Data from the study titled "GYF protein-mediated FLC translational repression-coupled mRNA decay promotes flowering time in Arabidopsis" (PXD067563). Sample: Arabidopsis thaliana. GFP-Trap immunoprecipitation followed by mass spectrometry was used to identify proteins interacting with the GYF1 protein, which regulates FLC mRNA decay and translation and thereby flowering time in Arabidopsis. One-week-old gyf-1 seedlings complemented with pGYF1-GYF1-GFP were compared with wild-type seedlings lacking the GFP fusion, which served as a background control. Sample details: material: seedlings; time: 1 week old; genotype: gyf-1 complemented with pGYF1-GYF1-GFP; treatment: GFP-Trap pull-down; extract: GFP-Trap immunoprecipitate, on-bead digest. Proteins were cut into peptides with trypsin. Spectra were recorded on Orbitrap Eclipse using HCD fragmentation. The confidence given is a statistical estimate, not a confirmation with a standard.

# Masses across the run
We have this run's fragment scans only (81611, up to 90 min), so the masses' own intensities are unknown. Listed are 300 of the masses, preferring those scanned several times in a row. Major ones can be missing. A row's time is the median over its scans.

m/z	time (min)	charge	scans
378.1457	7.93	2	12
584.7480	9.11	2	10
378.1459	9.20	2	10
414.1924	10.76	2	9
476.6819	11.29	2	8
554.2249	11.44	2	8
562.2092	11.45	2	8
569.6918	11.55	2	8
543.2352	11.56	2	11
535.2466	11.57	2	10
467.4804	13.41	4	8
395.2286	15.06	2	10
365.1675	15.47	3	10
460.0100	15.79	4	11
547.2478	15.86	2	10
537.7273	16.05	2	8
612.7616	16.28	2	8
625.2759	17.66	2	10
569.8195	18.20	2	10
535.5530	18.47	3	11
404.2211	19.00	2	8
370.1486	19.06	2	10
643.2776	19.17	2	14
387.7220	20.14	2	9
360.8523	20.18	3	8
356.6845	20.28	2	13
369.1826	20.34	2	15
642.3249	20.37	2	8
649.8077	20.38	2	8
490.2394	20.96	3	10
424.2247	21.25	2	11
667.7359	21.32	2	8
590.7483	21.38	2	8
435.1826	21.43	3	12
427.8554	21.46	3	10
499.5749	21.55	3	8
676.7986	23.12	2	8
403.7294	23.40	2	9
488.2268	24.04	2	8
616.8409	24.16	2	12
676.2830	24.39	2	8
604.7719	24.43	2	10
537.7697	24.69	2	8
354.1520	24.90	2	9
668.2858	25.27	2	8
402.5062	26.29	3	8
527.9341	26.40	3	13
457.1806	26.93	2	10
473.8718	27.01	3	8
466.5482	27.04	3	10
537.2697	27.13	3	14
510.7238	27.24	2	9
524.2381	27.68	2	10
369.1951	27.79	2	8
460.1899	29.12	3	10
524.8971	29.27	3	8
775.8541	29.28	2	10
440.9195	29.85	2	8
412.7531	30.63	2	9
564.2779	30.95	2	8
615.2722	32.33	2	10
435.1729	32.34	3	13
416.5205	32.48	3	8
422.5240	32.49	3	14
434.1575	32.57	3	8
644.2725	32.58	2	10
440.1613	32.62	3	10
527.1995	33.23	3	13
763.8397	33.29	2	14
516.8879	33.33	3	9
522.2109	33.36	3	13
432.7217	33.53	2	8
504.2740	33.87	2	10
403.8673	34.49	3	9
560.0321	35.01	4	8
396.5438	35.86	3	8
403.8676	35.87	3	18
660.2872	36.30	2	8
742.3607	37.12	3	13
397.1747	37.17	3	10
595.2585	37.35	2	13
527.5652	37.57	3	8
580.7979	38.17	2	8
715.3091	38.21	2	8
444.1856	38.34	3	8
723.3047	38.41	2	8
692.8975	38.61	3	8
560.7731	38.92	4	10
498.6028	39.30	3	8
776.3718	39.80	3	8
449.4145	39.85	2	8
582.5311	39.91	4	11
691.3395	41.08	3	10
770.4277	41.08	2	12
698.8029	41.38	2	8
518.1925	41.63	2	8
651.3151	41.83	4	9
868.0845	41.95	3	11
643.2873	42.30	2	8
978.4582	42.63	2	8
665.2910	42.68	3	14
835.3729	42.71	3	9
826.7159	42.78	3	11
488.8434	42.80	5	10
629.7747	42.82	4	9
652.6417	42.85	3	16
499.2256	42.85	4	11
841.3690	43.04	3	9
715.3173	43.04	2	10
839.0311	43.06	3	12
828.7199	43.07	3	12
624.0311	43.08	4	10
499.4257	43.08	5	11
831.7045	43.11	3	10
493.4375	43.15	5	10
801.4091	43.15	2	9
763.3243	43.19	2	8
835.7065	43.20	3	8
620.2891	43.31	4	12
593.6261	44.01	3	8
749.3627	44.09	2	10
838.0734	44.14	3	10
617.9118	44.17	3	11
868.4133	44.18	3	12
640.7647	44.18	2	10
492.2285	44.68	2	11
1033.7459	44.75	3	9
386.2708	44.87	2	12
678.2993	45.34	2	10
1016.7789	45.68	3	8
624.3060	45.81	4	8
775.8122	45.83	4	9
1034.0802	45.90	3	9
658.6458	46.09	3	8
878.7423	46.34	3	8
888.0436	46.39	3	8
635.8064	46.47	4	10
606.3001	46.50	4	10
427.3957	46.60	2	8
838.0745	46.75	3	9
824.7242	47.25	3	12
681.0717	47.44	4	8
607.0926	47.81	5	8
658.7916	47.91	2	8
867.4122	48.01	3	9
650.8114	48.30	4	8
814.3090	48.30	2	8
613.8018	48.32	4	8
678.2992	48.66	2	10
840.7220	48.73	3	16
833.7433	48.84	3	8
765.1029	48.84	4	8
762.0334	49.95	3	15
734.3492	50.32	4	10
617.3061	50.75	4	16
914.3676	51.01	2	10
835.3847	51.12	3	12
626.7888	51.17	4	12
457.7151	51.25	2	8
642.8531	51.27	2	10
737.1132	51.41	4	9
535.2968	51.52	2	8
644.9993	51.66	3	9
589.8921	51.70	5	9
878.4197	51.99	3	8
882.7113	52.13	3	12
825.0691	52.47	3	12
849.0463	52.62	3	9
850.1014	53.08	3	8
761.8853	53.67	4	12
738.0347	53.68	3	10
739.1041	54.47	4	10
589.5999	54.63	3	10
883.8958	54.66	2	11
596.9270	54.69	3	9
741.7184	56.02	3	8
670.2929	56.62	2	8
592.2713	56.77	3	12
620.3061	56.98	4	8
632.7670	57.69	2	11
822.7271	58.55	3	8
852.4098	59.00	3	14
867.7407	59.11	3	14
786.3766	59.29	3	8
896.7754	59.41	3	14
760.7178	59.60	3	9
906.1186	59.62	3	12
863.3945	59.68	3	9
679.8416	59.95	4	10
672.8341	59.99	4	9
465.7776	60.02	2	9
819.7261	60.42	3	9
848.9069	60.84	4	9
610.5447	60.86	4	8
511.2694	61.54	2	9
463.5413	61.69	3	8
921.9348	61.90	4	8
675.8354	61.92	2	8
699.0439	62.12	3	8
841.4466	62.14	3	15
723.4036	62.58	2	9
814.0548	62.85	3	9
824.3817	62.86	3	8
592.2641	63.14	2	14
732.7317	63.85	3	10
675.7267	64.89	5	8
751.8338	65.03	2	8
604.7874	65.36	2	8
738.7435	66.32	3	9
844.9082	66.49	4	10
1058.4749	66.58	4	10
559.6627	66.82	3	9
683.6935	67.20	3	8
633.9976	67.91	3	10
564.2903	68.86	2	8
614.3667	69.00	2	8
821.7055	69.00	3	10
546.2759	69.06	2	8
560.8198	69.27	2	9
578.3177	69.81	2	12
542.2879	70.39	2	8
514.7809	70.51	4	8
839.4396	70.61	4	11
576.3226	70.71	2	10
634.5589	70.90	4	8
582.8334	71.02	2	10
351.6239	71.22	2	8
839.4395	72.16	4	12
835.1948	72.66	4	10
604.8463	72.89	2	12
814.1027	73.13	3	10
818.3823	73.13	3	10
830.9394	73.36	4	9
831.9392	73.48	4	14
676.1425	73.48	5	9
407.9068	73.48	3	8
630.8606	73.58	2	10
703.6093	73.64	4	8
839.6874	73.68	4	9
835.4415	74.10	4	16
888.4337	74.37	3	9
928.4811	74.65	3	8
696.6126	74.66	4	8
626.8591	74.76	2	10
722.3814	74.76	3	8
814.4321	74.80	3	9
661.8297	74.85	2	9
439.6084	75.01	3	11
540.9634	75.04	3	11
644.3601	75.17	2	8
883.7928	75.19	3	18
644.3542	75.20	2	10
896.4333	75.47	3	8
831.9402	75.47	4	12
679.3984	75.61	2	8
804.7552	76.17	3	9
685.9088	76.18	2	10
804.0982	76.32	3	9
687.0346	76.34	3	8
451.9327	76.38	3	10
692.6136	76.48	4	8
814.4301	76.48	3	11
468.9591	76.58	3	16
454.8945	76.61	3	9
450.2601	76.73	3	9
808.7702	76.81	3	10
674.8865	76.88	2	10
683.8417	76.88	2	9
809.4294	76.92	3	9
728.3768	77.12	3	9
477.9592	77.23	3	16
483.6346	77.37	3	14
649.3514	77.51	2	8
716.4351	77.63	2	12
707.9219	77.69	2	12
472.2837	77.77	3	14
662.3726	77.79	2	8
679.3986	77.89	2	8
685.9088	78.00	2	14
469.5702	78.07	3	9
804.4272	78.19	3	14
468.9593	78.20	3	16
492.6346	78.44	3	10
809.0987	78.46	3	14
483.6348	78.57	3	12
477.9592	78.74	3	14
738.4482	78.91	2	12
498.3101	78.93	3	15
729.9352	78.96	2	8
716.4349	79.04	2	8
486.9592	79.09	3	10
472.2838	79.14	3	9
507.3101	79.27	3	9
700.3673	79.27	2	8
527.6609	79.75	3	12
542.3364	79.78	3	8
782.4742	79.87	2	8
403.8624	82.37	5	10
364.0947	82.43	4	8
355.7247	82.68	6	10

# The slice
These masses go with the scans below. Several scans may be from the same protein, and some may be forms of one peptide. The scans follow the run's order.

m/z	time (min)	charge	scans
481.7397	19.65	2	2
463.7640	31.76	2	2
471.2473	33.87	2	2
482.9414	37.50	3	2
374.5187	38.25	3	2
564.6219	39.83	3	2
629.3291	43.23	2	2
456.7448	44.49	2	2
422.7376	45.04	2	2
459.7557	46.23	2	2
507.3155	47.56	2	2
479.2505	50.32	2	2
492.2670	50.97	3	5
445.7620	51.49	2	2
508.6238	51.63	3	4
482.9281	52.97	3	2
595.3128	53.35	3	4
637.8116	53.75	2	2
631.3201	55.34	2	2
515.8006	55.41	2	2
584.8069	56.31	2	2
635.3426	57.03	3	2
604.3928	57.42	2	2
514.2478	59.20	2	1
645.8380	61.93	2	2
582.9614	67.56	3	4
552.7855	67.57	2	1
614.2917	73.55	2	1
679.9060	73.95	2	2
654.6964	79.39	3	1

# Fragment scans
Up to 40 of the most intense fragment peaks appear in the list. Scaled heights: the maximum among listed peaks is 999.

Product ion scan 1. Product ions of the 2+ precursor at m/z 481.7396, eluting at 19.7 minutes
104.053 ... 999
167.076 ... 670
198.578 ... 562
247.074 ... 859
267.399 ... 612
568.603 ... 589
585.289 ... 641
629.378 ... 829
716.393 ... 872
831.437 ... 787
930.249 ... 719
Proposed peptide: MDSAAQALR 90%
From: FAD synthase (F12E4_190, Q94EY8)
Fragment annotation:
* 104.053 = Imm-M
* 247.074 = b2
* 629.378 = y6
* 716.393 = y7
* 831.437 = y8

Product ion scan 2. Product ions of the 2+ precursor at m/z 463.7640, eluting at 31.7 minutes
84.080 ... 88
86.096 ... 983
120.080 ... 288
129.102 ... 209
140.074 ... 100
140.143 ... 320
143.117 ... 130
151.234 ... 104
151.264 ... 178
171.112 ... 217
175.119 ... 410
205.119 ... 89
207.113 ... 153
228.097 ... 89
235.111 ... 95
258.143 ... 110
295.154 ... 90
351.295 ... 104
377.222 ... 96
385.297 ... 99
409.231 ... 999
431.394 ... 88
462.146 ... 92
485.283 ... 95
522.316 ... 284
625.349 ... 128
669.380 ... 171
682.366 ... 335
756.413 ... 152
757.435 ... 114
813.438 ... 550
Proposed peptide: LGSFLPHR 99%
From: Cytidine deaminase 1 (CDA1, O65896)
Fragment annotation:
* 86.096 = Imm-L/I
* 120.080 = Imm-F
* 143.117 = a2
* 171.112 = b2
* 175.119 = y1
* 258.143 = b3
* 295.154 = y2-NH3
* 409.231 = y3
* 522.316 = y4
* 669.380 = y5
* 756.413 = y6
* 813.438 = y7

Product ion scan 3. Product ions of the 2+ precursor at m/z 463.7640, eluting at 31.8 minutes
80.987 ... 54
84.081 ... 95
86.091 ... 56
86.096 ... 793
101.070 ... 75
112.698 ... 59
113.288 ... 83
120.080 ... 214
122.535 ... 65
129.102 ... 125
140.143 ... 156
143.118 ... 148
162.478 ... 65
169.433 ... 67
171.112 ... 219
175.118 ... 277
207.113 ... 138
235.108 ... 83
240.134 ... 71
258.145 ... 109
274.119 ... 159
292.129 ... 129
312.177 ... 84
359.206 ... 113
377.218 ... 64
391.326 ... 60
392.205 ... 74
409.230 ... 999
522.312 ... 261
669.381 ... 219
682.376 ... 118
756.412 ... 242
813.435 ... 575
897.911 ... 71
Same precursor as scan 2 and at about the same time. The peaks in common include scan 2's b2, b3, y1, y3, y4, y5, y6 and y7.
Proposed peptide: LGSFLPHR 99%
From: Cytidine deaminase 1 (CDA1, O65896)
Fragment annotation:
* 86.096 = Imm-L/I
* 120.080 = Imm-F
* 143.118 = a2
* 171.112 = b2
* 175.118 = y1
* 207.113 = int(SF-CO)
* 235.108 = int(SF)
* 240.134 = b3-H2O
* 258.145 = b3
* 274.119 = int(GSF-H2O)
* 292.129 = int(GSF)
* 312.177 = y2
* 392.205 = y3-NH3
* 409.230 = y3
* 522.312 = y4
* 669.381 = y5
* 756.412 = y6
* 813.435 = y7

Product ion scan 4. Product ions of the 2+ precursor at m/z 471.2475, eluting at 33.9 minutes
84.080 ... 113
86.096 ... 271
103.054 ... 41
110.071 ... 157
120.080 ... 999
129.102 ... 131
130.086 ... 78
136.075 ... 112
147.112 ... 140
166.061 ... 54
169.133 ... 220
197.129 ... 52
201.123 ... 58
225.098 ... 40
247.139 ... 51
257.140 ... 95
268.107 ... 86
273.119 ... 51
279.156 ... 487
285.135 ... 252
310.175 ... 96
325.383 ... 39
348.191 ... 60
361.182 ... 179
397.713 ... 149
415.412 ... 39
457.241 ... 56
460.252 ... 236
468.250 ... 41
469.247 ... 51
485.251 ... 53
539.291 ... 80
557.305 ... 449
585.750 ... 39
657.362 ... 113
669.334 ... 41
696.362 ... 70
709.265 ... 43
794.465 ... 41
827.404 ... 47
Proposed peptide: FHSLFYK 98%
From: Protein RETICULATA-RELATED 1, chloroplastic (AN1_LOCUS23219, A0A654G4D5)
Fragment annotation:
* 84.080 = Imm-K-NH3
* 86.096 = Imm-L/I
* 110.071 = Imm-H
* 120.080 = Imm-F
* 129.102 = y1-H2O
* 130.086 = y1-NH3
* 136.075 = Imm-Y
* 147.112 = y1
* 201.123 = int(SL)
* 225.098 = int(HS)
* 257.140 = a2
* 285.135 = b2
* 310.175 = y2
* 348.191 = int(SLF)
* 397.713 = y6++
* 457.241 = y3
* 485.251 = b4
* 657.362 = y5

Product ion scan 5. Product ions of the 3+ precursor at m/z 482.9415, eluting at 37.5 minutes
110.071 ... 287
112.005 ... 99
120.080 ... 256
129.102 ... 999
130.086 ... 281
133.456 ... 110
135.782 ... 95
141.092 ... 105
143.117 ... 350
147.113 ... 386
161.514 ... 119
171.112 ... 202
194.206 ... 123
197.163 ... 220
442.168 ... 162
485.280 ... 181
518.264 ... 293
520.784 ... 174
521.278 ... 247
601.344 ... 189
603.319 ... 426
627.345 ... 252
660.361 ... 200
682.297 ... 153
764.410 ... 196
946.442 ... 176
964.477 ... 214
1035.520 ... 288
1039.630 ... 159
Proposed peptide: KIGIAAEHGYFLK 99%
From: Probable alpha,alpha-trehalose-phosphate synthase [UDP-forming] 7 (TPS7, Q9LMI0)
Fragment annotation:
* 110.071 = Imm-H
* 120.080 = Imm-F
* 129.102 = y1-H2O
* 130.086 = y1-NH3
* 143.117 = int(IG-CO)
* 147.113 = y1
* 171.112 = int(IG)
* 518.264 = y9++
* 520.784 = b10++
* 603.319 = y11++
* 627.345 = y5
* 764.410 = y6
* 964.477 = y8
* 1035.520 = y9

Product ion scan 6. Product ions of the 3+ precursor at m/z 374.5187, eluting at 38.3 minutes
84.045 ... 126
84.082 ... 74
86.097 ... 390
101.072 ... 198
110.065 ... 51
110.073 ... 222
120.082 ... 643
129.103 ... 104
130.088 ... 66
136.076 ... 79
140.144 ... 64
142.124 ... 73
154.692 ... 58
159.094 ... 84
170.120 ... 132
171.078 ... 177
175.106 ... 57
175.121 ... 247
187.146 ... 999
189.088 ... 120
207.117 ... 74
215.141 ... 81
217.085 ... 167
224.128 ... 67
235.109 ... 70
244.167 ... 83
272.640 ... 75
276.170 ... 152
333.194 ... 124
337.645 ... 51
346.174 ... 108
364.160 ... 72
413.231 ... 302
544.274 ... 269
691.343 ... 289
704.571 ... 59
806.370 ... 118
Proposed peptide: TLTDFMHTR 99%
From: Protein REDUCED CHLOROPLAST COVERAGE 2 (REC2, F4JKH6) (or a close relative)
Fragment annotation:
* 86.097 = Imm-L/I
* 110.073 = Imm-H
* 120.082 = Imm-F
* 175.121 = y1
* 187.146 = a2
* 189.088 = int(TD-CO)
* 207.117 = y3++
* 215.141 = b2
* 217.085 = int(TD)
* 272.640 = y4++
* 276.170 = y2
* 346.174 = y5++
* 413.231 = y3
* 544.274 = y4
* 691.343 = y5
* 806.370 = y6

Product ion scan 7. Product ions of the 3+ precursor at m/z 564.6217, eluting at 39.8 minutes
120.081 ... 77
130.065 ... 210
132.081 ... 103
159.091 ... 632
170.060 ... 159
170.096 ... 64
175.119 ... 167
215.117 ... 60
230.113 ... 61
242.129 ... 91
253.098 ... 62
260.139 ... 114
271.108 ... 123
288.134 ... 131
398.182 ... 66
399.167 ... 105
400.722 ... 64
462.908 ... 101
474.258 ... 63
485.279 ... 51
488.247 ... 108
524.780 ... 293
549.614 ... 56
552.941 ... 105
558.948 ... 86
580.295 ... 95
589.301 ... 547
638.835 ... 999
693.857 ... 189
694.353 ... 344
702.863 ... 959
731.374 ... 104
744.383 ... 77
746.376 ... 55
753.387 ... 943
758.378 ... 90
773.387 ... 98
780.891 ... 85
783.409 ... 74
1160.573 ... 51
Proposed peptide: WTQVETFGVRPSER 99%
From: Thiohydroximate-O-sulfate sulfur/sulfate-lyase (nitrile-forming) NSP1 (NSP1, Q9SDM9) (or a close relative)
Fragment annotation:
* 120.081 = Imm-F
* 159.091 = Imm-W
* 175.119 = y1
* 230.113 = int(TQ)
* 260.139 = a2
* 288.134 = b2
* 398.182 = b3-H2O
* 399.167 = b3-NH3
* 400.722 = y7++
* 474.258 = y8++
* 488.247 = y4
* 524.780 = y9++
* 558.948 = precursor-NH3+++
* 580.295 = y10-H2O++
* 589.301 = y10++
* 638.835 = y11++
* 693.857 = y12-H2O++
* 694.353 = y12-NH3++
* 702.863 = y12++
* 744.383 = y13-H2O++
* 753.387 = y13++
* 783.409 = y7-NH3
* 1160.573 = y10-NH3

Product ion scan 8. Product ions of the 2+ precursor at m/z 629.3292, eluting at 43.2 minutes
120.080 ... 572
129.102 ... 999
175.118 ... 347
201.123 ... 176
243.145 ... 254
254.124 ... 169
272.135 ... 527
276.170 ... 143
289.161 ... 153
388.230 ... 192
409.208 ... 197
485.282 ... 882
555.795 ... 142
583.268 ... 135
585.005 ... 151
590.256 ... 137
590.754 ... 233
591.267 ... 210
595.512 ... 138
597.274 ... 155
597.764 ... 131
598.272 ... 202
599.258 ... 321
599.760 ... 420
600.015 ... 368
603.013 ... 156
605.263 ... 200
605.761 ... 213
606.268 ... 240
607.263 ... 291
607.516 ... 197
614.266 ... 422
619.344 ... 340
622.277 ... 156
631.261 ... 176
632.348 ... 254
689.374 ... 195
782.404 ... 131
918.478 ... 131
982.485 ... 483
Proposed peptide: FKAEYPIFDK 99%
From: Probable phospholipid hydroperoxide glutathione peroxidase 6, mitochondrial (GPX6, O48646)
Fragment annotation:
* 120.080 = Imm-F
* 129.102 = y1-H2O
* 276.170 = b2
* 409.208 = y3
* 555.795 = y9++
* 619.344 = y5
* 782.404 = y6
* 982.485 = y8

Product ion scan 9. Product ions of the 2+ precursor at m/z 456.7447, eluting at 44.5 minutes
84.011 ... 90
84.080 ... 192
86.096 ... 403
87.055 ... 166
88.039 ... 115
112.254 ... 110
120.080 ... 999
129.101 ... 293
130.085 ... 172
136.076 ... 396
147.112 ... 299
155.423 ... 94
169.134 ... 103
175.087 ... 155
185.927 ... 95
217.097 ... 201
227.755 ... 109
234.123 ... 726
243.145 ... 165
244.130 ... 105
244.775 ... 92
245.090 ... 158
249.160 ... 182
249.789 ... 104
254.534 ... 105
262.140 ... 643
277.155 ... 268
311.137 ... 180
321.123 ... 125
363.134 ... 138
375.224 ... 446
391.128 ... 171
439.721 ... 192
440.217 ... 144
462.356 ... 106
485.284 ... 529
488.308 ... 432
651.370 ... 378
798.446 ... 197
Proposed peptide: NFYLIDK 99%
From: NAD-dependent malic enzyme 2, mitochondrial (NAD-ME2, Q8L7K9)
Fragment annotation:
* 84.080 = Imm-K-NH3
* 86.096 = Imm-L/I
* 87.055 = a1
* 88.039 = Imm-D
* 120.080 = Imm-F
* 129.101 = y1-H2O
* 130.085 = y1-NH3
* 136.076 = Imm-Y
* 147.112 = y1
* 234.123 = a2
* 244.130 = y2-H2O
* 245.090 = b2-NH3
* 249.160 = int(YL-CO)
* 262.140 = y2
* 277.155 = int(YL)
* 311.137 = int(FY)
* 375.224 = y3
* 488.308 = y4
* 651.370 = y5
* 798.446 = y6

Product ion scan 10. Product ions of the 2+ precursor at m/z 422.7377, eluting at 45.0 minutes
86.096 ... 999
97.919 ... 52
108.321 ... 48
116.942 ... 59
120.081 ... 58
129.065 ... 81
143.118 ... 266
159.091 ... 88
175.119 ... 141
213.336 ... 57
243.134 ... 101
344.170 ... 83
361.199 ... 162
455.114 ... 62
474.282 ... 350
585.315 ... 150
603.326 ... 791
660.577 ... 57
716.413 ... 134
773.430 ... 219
Proposed peptide: AGIEIWR 99%
From: Villin-4 (VLN4, O65570)
Fragment annotation:
* 86.096 = Imm-L/I
* 129.065 = b2
* 159.091 = Imm-W
* 175.119 = y1
* 243.134 = int(IE)
* 344.170 = y2-NH3
* 361.199 = y2
* 474.282 = y3
* 585.315 = y4-H2O
* 603.326 = y4
* 716.413 = y5
* 773.430 = y6

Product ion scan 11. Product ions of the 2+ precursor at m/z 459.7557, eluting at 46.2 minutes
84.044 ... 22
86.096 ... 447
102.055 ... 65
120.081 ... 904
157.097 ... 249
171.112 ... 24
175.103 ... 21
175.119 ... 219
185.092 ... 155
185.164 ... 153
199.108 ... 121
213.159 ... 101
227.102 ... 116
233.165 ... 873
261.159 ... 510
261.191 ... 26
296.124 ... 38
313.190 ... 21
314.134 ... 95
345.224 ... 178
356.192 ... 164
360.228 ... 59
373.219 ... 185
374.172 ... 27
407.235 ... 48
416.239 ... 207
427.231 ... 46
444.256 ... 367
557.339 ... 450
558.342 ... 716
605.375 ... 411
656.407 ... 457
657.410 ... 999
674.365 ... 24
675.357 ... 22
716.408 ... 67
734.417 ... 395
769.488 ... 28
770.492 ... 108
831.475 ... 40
Proposed peptide: SPEFLGLR 99%
From: Subtilisin-like protease SBT1.5 (SBT1.5, Q9LUM3)
Fragment annotation:
* 84.044 = Imm-E-H2O
* 86.096 = Imm-L/I
* 102.055 = Imm-E
* 120.081 = Imm-F
* 157.097 = a2
* 175.119 = y1
* 185.092 = b2
* 296.124 = b3-H2O
* 314.134 = b3
* 345.224 = y3
* 374.172 = int(PEF)
* 407.235 = y7-H2O++
* 416.239 = y7++
* 605.375 = y5
* 716.408 = y6-H2O
* 734.417 = y6
* 831.475 = y7
Likely also present: FLVLAPTR [z=2] - b2 261.159, b3 360.228, y3 373.219, y4 444.256, y5 557.339, y6 656.407, y7 769.488

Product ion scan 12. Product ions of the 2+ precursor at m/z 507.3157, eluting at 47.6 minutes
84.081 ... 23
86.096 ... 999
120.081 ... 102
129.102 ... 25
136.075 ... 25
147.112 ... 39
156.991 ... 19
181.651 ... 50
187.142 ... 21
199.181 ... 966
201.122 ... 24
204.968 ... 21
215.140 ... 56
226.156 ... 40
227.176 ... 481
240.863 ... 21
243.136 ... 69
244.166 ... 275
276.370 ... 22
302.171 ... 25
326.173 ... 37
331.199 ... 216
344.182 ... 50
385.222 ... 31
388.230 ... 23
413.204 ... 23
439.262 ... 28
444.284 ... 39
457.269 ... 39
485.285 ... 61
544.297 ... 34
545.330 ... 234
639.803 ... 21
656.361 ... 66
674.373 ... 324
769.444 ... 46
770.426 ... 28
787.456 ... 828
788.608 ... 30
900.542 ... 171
Proposed peptide: LLLETISPK 99%
From: Cytidine deaminase 1 (CDA1, O65896)
Fragment annotation:
* 84.081 = Imm-K-NH3
* 86.096 = Imm-L/I
* 129.102 = y1-H2O
* 147.112 = y1
* 187.142 = int(TI-CO)
* 199.181 = a2
* 201.122 = int(IS)
* 215.140 = int(TI)
* 226.156 = y2-H2O
* 227.176 = b2
* 243.136 = int(LE)
* 244.166 = y2
* 302.171 = int(TIS)
* 326.173 = int(LET-H2O)
* 331.199 = y3
* 344.182 = int(LET)
* 444.284 = y4
* 457.269 = int(LLET)
* 545.330 = y5
* 656.361 = y6-H2O
* 674.373 = y6
* 769.444 = y7-H2O
* 770.426 = y7-NH3
* 787.456 = y7
* 900.542 = y8

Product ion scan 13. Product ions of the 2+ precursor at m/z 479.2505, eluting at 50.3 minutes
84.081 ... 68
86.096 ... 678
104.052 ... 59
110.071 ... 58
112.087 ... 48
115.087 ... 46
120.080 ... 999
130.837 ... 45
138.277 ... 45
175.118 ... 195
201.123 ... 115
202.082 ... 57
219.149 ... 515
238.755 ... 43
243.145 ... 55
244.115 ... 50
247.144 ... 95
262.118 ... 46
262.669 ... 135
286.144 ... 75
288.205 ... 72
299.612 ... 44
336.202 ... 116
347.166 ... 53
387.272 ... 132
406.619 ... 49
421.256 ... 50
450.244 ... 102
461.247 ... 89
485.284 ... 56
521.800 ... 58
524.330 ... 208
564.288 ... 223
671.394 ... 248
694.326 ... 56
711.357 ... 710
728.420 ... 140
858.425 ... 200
Proposed peptide: VFFNFQR 99%
From: Photosystem I reaction center subunit V, chloroplastic (PSAG, Q9S7N7)
Fragment annotation:
* 112.087 = Imm-R-NH3
* 120.080 = Imm-F
* 175.118 = y1
* 219.149 = a2
* 247.144 = b2
* 262.118 = int(FN)
* 450.244 = y3
* 564.288 = y4
* 694.326 = y5-NH3
* 711.357 = y5
* 858.425 = y6

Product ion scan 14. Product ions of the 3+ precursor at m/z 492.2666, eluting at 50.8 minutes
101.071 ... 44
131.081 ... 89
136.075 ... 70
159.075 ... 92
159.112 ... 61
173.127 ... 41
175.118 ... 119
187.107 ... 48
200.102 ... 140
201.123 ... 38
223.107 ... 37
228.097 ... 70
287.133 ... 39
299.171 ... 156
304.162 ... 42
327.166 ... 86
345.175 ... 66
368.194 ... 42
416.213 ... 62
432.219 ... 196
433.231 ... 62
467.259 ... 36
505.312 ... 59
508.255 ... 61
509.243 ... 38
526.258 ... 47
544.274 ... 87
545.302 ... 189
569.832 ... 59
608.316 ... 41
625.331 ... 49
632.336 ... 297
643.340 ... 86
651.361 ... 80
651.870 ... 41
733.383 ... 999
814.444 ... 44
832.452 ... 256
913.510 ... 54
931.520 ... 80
Proposed peptide: ASSVAQVVTSLQER 99%
From: ATP synthase subunit alpha, chloroplastic (atpA, P56757)
Fragment annotation:
* 101.071 = Imm-Q
* 131.081 = a2
* 159.075 = b2
* 159.112 = int(SV-CO)
* 173.127 = int(VT-CO)
* 175.118 = y1
* 187.107 = int(SV)
* 200.102 = int(AQ)
* 201.123 = int(VT)
* 228.097 = b3-H2O
* 287.133 = y2-NH3
* 299.171 = int(VAQ)
* 304.162 = y2
* 327.166 = b4-H2O
* 345.175 = b4
* 416.213 = b5
* 432.219 = y3
* 526.258 = b6-H2O
* 544.274 = b6
* 545.302 = y4
* 625.331 = b7-H2O
* 632.336 = y5
* 643.340 = b7
* 733.383 = y6
* 814.444 = y7-H2O
* 832.452 = y7
* 913.510 = y8-H2O
* 931.520 = y8

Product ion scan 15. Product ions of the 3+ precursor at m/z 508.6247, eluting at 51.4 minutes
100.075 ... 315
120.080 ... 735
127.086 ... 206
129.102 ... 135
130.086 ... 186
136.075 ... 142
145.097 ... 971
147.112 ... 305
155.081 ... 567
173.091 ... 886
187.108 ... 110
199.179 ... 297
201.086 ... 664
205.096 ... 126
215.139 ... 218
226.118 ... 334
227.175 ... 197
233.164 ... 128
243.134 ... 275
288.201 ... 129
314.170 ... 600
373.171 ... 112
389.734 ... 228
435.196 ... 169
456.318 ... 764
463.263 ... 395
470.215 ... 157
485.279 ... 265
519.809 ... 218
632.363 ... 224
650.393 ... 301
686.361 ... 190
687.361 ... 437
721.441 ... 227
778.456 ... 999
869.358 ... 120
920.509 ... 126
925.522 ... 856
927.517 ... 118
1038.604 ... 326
Proposed peptide: ATAELLFGAGHPVIK 99%
From: Aspartate aminotransferase, chloroplastic (ASP5, P46248)
Fragment annotation:
* 120.080 = Imm-F
* 129.102 = y1-H2O
* 130.086 = y1-NH3
* 145.097 = a2
* 147.112 = y1
* 155.081 = b2-H2O
* 173.091 = b2
* 199.179 = int(LL-CO)
* 201.086 = int(AE)
* 205.096 = int(FG)
* 215.139 = int(EL-CO)
* 226.118 = b3-H2O
* 227.175 = int(LL)
* 243.134 = int(EL)
* 314.170 = int(AEL)
* 373.171 = b4
* 389.734 = y8++
* 456.318 = y4
* 463.263 = y9++
* 519.809 = y10++
* 632.363 = y12-NH3++
* 650.393 = y6
* 721.441 = y7
* 778.456 = y8
* 925.522 = y9
* 1038.604 = y10

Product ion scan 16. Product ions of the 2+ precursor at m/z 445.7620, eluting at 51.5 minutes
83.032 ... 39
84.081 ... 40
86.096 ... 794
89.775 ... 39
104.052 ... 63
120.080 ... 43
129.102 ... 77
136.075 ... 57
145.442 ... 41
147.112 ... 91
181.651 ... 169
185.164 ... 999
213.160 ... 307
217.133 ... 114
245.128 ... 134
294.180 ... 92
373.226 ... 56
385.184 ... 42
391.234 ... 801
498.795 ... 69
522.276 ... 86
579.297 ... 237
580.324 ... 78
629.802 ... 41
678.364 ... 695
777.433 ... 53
Proposed peptide: LVVGMPFK 99%
From: 4-hydroxy-3-methylbut-2-en-1-yl diphosphate synthase (ferredoxin), chloroplastic (ISPG, F4K0E8)
Fragment annotation:
* 84.081 = Imm-K-NH3
* 86.096 = Imm-L/I
* 104.052 = Imm-M
* 120.080 = Imm-F
* 129.102 = y1-H2O
* 147.112 = y1
* 185.164 = a2
* 213.160 = b2
* 217.133 = int(PF-CO)
* 245.128 = int(PF)
* 294.180 = y2
* 373.226 = y3-H2O
* 391.234 = y3
* 522.276 = y4
* 579.297 = y5
* 678.364 = y6
* 777.433 = y7

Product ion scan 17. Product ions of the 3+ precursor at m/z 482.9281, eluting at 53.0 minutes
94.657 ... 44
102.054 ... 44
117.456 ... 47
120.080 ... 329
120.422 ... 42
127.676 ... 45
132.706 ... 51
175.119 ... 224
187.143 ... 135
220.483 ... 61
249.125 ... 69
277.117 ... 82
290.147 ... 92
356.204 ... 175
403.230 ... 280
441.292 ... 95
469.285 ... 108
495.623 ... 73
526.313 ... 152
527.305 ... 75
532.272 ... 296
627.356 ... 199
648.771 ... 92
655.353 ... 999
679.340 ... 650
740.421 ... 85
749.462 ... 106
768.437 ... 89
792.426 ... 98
Proposed peptide: RAQLGEIFELDR 99%
From: Photosystem II CP47 reaction center protein (psbB, P56777)
Fragment annotation:
* 102.054 = Imm-E
* 120.080 = Imm-F
* 175.119 = y1
* 249.125 = int(FE-CO)
* 277.117 = int(FE)
* 290.147 = y2
* 356.204 = b3
* 403.230 = y3
* 441.292 = a4
* 469.285 = b4
* 526.313 = b5
* 532.272 = y4
* 627.356 = a6
* 655.353 = b6
* 679.340 = y5
* 768.437 = b7
* 792.426 = y6

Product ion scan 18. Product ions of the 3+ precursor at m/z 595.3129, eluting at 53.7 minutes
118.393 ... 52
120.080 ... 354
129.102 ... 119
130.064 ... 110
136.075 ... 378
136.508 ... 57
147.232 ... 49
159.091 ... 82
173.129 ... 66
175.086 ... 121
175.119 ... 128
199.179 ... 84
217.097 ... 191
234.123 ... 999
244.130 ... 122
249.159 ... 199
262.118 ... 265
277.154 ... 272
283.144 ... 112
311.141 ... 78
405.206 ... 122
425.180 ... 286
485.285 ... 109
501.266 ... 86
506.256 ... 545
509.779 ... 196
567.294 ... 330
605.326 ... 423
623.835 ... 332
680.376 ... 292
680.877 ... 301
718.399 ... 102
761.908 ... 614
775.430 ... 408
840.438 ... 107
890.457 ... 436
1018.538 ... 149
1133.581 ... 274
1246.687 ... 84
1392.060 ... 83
Proposed peptide: NFYLIDKDGLVTTER 99%
From: NAD-dependent malic enzyme 2, mitochondrial (NAD-ME2, Q8L7K9)
Fragment annotation:
* 120.080 = Imm-F
* 136.075 = Imm-Y
* 175.119 = y1
* 234.123 = a2
* 244.130 = int(DK)
* 249.159 = int(YL-CO)
* 262.118 = b2
* 277.154 = int(YL)
* 283.144 = int(FY-CO)
* 311.141 = int(FY)
* 405.206 = y3
* 425.180 = b3
* 501.266 = y9-NH3++
* 506.256 = y4
* 509.779 = y9++
* 567.294 = y10++
* 605.326 = y5
* 623.835 = y11++
* 680.376 = y12++
* 680.877 = y12++ iso1
* 761.908 = y13++
* 775.430 = y7
* 890.457 = y8
* 1133.581 = y10

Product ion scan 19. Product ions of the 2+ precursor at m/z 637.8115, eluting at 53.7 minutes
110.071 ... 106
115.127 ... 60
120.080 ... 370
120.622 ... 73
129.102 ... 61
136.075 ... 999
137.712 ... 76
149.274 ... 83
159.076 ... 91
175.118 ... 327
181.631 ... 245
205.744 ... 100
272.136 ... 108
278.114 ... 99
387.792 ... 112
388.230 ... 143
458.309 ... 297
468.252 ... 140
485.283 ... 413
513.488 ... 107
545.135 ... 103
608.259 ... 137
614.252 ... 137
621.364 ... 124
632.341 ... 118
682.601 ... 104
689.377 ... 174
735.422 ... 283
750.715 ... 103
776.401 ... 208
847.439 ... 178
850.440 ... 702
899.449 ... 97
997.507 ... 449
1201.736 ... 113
Proposed peptide: GGYFDNYGIIR 99%
From: Glucose-6-phosphate 1-dehydrogenase 2, chloroplastic (G6PD2, Q9FY99) (or a close relative)
Fragment annotation:
* 120.080 = Imm-F
* 136.075 = Imm-Y
* 175.118 = y1
* 278.114 = b3
* 458.309 = y4
* 621.364 = y5
* 735.422 = y6
* 850.440 = y7
* 997.507 = y8

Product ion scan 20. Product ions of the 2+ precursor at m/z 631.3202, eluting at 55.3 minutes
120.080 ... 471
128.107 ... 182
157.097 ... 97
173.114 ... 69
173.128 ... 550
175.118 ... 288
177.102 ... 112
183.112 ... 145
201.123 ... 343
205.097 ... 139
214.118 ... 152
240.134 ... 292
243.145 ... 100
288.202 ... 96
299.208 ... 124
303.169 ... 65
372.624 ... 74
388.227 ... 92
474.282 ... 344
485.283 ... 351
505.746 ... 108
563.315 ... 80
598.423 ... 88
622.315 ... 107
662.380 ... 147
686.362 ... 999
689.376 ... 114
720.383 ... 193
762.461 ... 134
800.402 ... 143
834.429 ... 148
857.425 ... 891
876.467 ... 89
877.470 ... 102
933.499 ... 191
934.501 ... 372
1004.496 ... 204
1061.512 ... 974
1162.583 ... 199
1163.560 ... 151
Proposed peptide: VTGFGNPDWLR 99%
From: Amidase 1 (AMI1, Q9FR37)
Fragment annotation:
* 120.080 = Imm-F
* 173.128 = a2
* 175.118 = y1
* 177.102 = int(GF-CO)
* 183.112 = b2-H2O
* 201.123 = b2
* 205.097 = int(GF)
* 240.134 = b3-H2O
* 288.202 = y2
* 474.282 = y3
* 622.315 = precursor-H2O++
* 686.362 = y5
* 800.402 = y6
* 857.425 = y7
* 1004.496 = y8
* 1061.512 = y9
Likely also present: VGGLGDVVTSLSR [z=2] - b2 157.097, b3 214.118, y5 563.315, y6 662.380, y9 933.499

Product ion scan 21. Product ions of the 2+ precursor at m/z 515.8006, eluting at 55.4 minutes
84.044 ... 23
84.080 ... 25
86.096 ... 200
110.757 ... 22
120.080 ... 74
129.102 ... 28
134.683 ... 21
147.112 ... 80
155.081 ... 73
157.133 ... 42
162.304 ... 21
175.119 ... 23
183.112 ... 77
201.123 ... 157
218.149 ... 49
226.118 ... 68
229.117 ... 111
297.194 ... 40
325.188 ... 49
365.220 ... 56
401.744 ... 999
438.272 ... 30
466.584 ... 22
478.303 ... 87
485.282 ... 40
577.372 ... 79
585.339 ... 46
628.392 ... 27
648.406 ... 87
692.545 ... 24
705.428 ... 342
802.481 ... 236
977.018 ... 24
Proposed peptide: LDPGAVLFAK 99%
From: NAD-dependent malic enzyme 2, mitochondrial (NAD-ME2, Q8L7K9)
Fragment annotation:
* 84.080 = Imm-K-NH3
* 86.096 = Imm-L/I
* 120.080 = Imm-F
* 129.102 = y1-H2O
* 147.112 = y1
* 155.081 = int(PG)
* 201.123 = a2
* 218.149 = y2
* 226.118 = int(PGA)
* 229.117 = b2
* 325.188 = int(PGAV)
* 365.220 = y3
* 401.744 = y8++
* 438.272 = int(PGAVL)
* 478.303 = y4
* 577.372 = y5
* 585.339 = int(PGAVLF)
* 648.406 = y6
* 705.428 = y7
* 802.481 = y8

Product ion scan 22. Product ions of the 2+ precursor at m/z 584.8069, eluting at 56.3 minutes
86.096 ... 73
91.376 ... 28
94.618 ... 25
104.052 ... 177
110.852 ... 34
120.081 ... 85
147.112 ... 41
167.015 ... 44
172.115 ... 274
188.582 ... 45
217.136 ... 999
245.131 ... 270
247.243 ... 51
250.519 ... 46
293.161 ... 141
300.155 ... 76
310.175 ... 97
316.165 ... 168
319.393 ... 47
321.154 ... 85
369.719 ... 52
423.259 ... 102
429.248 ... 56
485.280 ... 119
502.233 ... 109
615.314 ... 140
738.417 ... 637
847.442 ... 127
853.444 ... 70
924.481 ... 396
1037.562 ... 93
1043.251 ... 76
Proposed peptide: MLADPAFLYK 99%
From: Protein RETICULATA-RELATED 1, chloroplastic (AN1_LOCUS23219, A0A654G4D5)
Fragment annotation:
* 86.096 = Imm-L/I
* 104.052 = Imm-M
* 120.081 = Imm-F
* 147.112 = y1
* 217.136 = a2
* 245.131 = b2
* 300.155 = int(LAD)
* 310.175 = y2
* 316.165 = b3
* 423.259 = y3
* 429.248 = int(PAFL)
* 738.417 = y6
* 853.444 = y7
* 924.481 = y8
* 1037.562 = y9

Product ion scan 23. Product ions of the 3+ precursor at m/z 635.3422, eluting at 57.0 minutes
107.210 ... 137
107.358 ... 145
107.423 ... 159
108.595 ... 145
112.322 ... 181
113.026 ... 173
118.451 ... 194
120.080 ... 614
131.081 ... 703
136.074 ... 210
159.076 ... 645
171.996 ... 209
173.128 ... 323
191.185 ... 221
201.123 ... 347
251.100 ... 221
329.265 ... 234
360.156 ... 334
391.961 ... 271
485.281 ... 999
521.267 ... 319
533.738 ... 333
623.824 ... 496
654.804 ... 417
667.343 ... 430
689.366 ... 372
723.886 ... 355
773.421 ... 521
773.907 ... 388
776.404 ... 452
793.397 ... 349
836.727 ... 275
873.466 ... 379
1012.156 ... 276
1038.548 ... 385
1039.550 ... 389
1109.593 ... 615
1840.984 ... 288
Proposed peptide: SASLVISHAGSGSIFETLK 90%
From: Glycosyl transferase family 28 C-terminal domain-containing protein (C24_LOCUS18255, A0A5S9XTY7)
Fragment annotation:
* 120.080 = Imm-F
* 131.081 = a2
* 159.076 = b2
* 623.824 = y12++
* 667.343 = y13++
* 723.886 = y14++
* 773.421 = y15++
* 873.466 = y17++
* 1038.548 = y10
* 1039.550 = y10 iso1
* 1109.593 = y11

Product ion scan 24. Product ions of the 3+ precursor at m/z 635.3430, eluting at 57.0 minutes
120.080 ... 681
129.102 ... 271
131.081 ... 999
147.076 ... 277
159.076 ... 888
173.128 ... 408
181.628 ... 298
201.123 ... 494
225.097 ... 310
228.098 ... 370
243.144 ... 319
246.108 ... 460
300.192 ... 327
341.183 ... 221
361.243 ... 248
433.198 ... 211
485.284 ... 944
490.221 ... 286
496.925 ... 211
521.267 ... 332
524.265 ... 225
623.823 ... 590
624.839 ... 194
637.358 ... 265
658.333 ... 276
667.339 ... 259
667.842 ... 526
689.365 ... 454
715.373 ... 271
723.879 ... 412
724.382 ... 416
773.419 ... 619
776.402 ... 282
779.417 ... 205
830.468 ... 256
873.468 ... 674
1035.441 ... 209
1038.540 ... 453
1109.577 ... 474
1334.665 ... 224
Same precursor as scan 23 and at about the same time. Shared peaks include scan 23's b2, y10, y11, y12++, y13++, y14++, y15++ and y17++.
Proposed peptide: SASLVISHAGSGSIFETLK 98%
From: Glycosyl transferase family 28 C-terminal domain-containing protein (C24_LOCUS18255, A0A5S9XTY7)
Fragment annotation:
* 120.080 = Imm-F
* 129.102 = y1-H2O
* 131.081 = a2
* 159.076 = b2
* 173.128 = int(SL-CO)
* 201.123 = int(SL)
* 225.097 = int(SH)
* 228.098 = b3-H2O
* 246.108 = b3
* 300.192 = int(SLV)
* 341.183 = b4-H2O
* 361.243 = y3
* 623.823 = y12++
* 637.358 = y5
* 658.333 = y13-H2O++
* 667.339 = y13++
* 715.373 = y14-NH3++
* 723.879 = y14++
* 724.382 = y14++ iso1
* 773.419 = y15++
* 873.468 = y17++
* 1038.540 = y10
* 1109.577 = y11

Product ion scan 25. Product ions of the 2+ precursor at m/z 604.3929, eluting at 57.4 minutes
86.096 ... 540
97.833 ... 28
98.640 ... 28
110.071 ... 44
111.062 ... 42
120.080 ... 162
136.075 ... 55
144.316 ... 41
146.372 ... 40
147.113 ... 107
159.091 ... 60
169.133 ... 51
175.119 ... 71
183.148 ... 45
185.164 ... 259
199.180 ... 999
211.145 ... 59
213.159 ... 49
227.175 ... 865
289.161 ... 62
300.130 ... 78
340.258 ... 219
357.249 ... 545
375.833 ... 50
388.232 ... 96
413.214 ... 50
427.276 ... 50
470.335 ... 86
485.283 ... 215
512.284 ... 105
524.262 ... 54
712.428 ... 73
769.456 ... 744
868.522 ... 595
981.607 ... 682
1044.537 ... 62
Proposed peptide: IIIVGNQLPIK 99%
From: Alpha,alpha-trehalose-phosphate synthase [UDP-forming] 5 (TPS5, O23617)
Fragment annotation:
* 86.096 = Imm-L/I
* 147.113 = y1
* 183.148 = int(LP-CO)
* 185.164 = int(IV-CO)
* 199.180 = a2
* 211.145 = int(LP)
* 213.159 = int(IV)
* 227.175 = b2
* 300.130 = int(GNQ)
* 340.258 = b3
* 357.249 = y3
* 413.214 = int(GNQL)
* 470.335 = y4
* 712.428 = y6
* 769.456 = y7
* 868.522 = y8
* 981.607 = y9

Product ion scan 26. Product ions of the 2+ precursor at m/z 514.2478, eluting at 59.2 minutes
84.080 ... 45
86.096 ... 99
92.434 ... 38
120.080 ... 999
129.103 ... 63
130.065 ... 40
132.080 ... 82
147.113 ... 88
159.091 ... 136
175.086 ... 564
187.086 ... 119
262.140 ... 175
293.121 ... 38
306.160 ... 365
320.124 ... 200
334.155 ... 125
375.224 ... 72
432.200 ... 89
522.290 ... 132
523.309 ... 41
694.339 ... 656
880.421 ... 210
Proposed peptide: FWGDFIDK 75%; or FWADFVDK 20%
More than one sequence is compatible with the scan.
From: Glutathione S-transferase U25 (GSTU25, Q9SHH7), if the peptide is right
Fragment annotation, assuming the first:
* 84.080 = Imm-K-NH3
* 86.096 = Imm-L/I
* 120.080 = Imm-F
* 129.103 = y1-H2O
* 147.113 = y1
* 159.091 = Imm-W
* 262.140 = y2
* 306.160 = a2
* 320.124 = int(GDF)
* 334.155 = b2
* 375.224 = y3
* 432.200 = y7-NH3++
* 522.290 = y4
* 694.339 = y6
* 880.421 = y7

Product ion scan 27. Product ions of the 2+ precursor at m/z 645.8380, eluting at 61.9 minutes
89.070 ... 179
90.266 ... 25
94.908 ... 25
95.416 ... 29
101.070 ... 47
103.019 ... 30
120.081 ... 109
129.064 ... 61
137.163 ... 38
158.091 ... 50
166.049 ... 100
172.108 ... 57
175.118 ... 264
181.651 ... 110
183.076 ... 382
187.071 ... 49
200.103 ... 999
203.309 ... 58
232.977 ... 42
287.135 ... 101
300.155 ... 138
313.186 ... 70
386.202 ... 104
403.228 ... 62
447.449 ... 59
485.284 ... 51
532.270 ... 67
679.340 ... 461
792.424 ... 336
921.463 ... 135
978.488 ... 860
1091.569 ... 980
Against scan 17, this peptide measures about 156.10 Da lighter. Shared peaks include that scan's y1, y3, y4, y5 and y6. Moved by the same mass: scan 17's b3 to 200.103 (b2 here), b4 to 313.186 (b3 here).
Proposed peptide: AQLGEIFELDR 99%
From: Photosystem II CP47 reaction center protein (psbB, P56777)
Fragment annotation:
* 101.070 = Imm-Q
* 120.081 = Imm-F
* 158.091 = y1-NH3
* 172.108 = a2
* 175.118 = y1
* 183.076 = b2-NH3
* 187.071 = int(GE)
* 200.103 = b2
* 300.155 = int(LGE)
* 313.186 = b3
* 386.202 = y3-NH3
* 403.228 = y3
* 532.270 = y4
* 679.340 = y5
* 792.424 = y6
* 921.463 = y7
* 978.488 = y8
* 1091.569 = y9

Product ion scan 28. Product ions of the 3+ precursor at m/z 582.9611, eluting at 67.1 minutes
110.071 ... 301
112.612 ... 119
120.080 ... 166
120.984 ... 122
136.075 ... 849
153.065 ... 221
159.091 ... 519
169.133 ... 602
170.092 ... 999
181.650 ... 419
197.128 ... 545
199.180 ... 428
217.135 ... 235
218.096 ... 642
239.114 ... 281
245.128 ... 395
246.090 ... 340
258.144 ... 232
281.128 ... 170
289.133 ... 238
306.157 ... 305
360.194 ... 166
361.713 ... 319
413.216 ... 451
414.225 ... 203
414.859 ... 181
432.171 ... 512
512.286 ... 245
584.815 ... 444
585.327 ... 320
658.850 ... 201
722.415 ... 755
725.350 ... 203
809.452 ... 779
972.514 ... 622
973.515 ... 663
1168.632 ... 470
Proposed peptide: NMWFPVYSPLVHEK 99%
From: NAD-dependent malic enzyme 2, mitochondrial (NAD-ME2, Q8L7K9)
Fragment annotation:
* 110.071 = Imm-H
* 120.080 = Imm-F
* 136.075 = Imm-Y
* 159.091 = Imm-W
* 169.133 = int(PV-CO)
* 197.128 = int(PV)
* 217.135 = int(FP-CO)
* 218.096 = a2
* 245.128 = int(FP)
* 246.090 = b2
* 258.144 = y2-H2O
* 360.194 = int(PVY)
* 361.713 = y6++
* 413.216 = y3
* 432.171 = b3
* 512.286 = y4
* 584.815 = y10++
* 722.415 = y6
* 809.452 = y7
* 972.514 = y8
* 973.515 = y8 iso1
* 1168.632 = y10

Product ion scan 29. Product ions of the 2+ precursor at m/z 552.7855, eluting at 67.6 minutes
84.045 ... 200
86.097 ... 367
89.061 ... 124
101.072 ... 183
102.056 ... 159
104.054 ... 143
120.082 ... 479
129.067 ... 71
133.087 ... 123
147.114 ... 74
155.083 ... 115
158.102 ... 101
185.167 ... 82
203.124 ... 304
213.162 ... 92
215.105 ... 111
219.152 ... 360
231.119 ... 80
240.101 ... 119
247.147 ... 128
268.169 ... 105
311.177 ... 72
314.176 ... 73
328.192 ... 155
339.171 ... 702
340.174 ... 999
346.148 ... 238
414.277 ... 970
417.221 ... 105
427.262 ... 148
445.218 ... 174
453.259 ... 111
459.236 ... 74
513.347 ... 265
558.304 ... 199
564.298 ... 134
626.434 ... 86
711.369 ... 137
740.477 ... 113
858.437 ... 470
Against scan 13, the neutral mass is about 147.07 Da heavier. Shared peaks include scan 13's y4, y5 and y6.
Proposed peptide: FVFFNFQR 90%
From: Photosystem I reaction center subunit V, chloroplastic (PSAG, Q9S7N7)
Fragment annotation:
* 84.045 = Imm-Q-NH3
* 101.072 = Imm-Q
* 120.082 = Imm-F
* 219.152 = a2
* 247.147 = b2
* 564.298 = y4
* 711.369 = y5
* 858.437 = y6

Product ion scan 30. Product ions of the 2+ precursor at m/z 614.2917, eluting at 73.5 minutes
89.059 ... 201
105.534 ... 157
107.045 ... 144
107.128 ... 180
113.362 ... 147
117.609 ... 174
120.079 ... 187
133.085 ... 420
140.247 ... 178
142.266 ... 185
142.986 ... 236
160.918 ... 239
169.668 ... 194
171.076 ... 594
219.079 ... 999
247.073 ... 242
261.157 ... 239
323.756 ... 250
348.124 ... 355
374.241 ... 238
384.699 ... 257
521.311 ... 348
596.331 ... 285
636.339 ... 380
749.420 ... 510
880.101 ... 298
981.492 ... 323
Proposed peptide: DMTMLDFLNK 99%
From: Tyrosine--tRNA ligase, chloroplastic/mitochondrial (EMB2768, Q9M876)
Fragment annotation:
* 120.079 = Imm-F
* 219.079 = a2
* 247.073 = b2
* 261.157 = y2
* 348.124 = b3
* 374.241 = y3
* 521.311 = y4
* 636.339 = y5
* 749.420 = y6

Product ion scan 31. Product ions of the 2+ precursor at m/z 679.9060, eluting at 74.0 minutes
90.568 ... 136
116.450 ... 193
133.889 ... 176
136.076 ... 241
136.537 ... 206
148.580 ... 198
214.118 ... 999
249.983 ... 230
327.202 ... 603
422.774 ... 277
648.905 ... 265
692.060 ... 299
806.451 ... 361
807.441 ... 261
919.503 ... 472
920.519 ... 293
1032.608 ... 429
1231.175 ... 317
Proposed peptide: VNLIIGDGVAFLK 90%
From: Spermidine synthase 2 (SPDSYN2, O48661)
Fragment annotation:
* 214.118 = b2
* 327.202 = b3
* 806.451 = y8
* 1032.608 = y10

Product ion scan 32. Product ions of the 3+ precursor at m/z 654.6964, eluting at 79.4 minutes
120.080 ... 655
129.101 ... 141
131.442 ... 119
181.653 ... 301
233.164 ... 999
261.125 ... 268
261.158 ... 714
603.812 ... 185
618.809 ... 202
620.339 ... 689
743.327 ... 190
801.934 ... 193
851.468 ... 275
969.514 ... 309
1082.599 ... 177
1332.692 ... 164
Proposed peptide: LFVLDYHDLLLPYVNK 90%
From: Lipoxygenase 2, chloroplastic (LOX2, P38418)
Fragment annotation:
* 120.080 = Imm-F
* 129.101 = y1-H2O
* 233.164 = a2
* 261.125 = int(PY)
* 261.158 = b2
* 620.339 = y5
* 801.934 = b13++
* 851.468 = b14++

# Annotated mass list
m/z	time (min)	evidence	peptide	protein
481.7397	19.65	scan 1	MDSAAQALR	FAD synthase (Q94EY8)
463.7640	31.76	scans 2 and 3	LGSFLPHR	CDA1
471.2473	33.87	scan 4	FHSLFYK	Protein RETICULATA-RELATED 1, chloroplastic (A0A654G4D5)
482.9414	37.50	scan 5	KIGIAAEHGYFLK	TPS7
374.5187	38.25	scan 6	TLTDFMHTR	REC2 (or a close relative)
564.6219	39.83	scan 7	WTQVETFGVRPSER	NSP1 (or a close relative)
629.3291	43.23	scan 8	FKAEYPIFDK	GPX6
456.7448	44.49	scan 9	NFYLIDK	NAD-ME2
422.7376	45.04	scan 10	AGIEIWR	VLN4
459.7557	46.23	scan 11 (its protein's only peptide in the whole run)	SPEFLGLR	SBT1.5 (rests on one peptide)
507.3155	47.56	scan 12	LLLETISPK	CDA1
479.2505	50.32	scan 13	VFFNFQR	PSAG
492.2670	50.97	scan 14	ASSVAQVVTSLQER	atpA
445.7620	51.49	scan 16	LVVGMPFK	ISPG
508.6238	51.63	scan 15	ATAELLFGAGHPVIK	ASP5
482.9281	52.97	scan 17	RAQLGEIFELDR	psbB
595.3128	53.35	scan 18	NFYLIDKDGLVTTER	NAD-ME2
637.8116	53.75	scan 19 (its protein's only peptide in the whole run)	GGYFDNYGIIR	G6PD2 (or a close relative) (rests on one peptide)
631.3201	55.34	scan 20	VTGFGNPDWLR	AMI1
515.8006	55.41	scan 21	LDPGAVLFAK	NAD-ME2
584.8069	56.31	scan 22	MLADPAFLYK	Protein RETICULATA-RELATED 1, chloroplastic (A0A654G4D5)
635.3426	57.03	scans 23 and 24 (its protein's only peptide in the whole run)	SASLVISHAGSGSIFETLK	Glycosyl transferase family 28 C-terminal domain-containing protein (A0A5S9XTY7) (rests on one peptide)
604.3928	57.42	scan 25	IIIVGNQLPIK	TPS5
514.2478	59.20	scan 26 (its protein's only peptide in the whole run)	FWGDFIDK (uncertain)	GSTU25, if the peptide is right (rests on one peptide)
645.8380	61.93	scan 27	AQLGEIFELDR	psbB
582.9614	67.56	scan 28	NMWFPVYSPLVHEK	NAD-ME2
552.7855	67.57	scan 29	FVFFNFQR	PSAG
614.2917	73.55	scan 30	DMTMLDFLNK	EMB2768
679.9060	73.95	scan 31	VNLIIGDGVAFLK	SPDSYN2
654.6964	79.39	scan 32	LFVLDYHDLLLPYVNK	LOX2

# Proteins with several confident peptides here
- Scans 2, 3 and 12: 2 peptides of Cytidine deaminase 1 (CDA1, O65896). These scans cover residues 145-152 and 282-290 of its 301 residues.
- Scans 4 and 22: 2 peptides of Protein RETICULATA-RELATED 1, chloroplastic (AN1_LOCUS23219, A0A654G4D5). These scans cover residues 241-250 and 340-346 of its 521 residues.
- Scans 9, 18, 21 and 28: 4 peptides of NAD-dependent malic enzyme 2, mitochondrial (NAD-ME2, Q8L7K9). These scans cover residues 367-381, 384-393 and 594-607 of its 607 residues.
- Scans 13 and 29: 2 peptides of Photosystem I reaction center subunit V, chloroplastic (PSAG, Q9S7N7). These scans cover residues 81-88 of its 160 residues.
- Scans 17 and 27: 2 peptides of Photosystem II CP47 reaction center protein (psbB, P56777). These scans cover residues 423-434 of its 508 residues.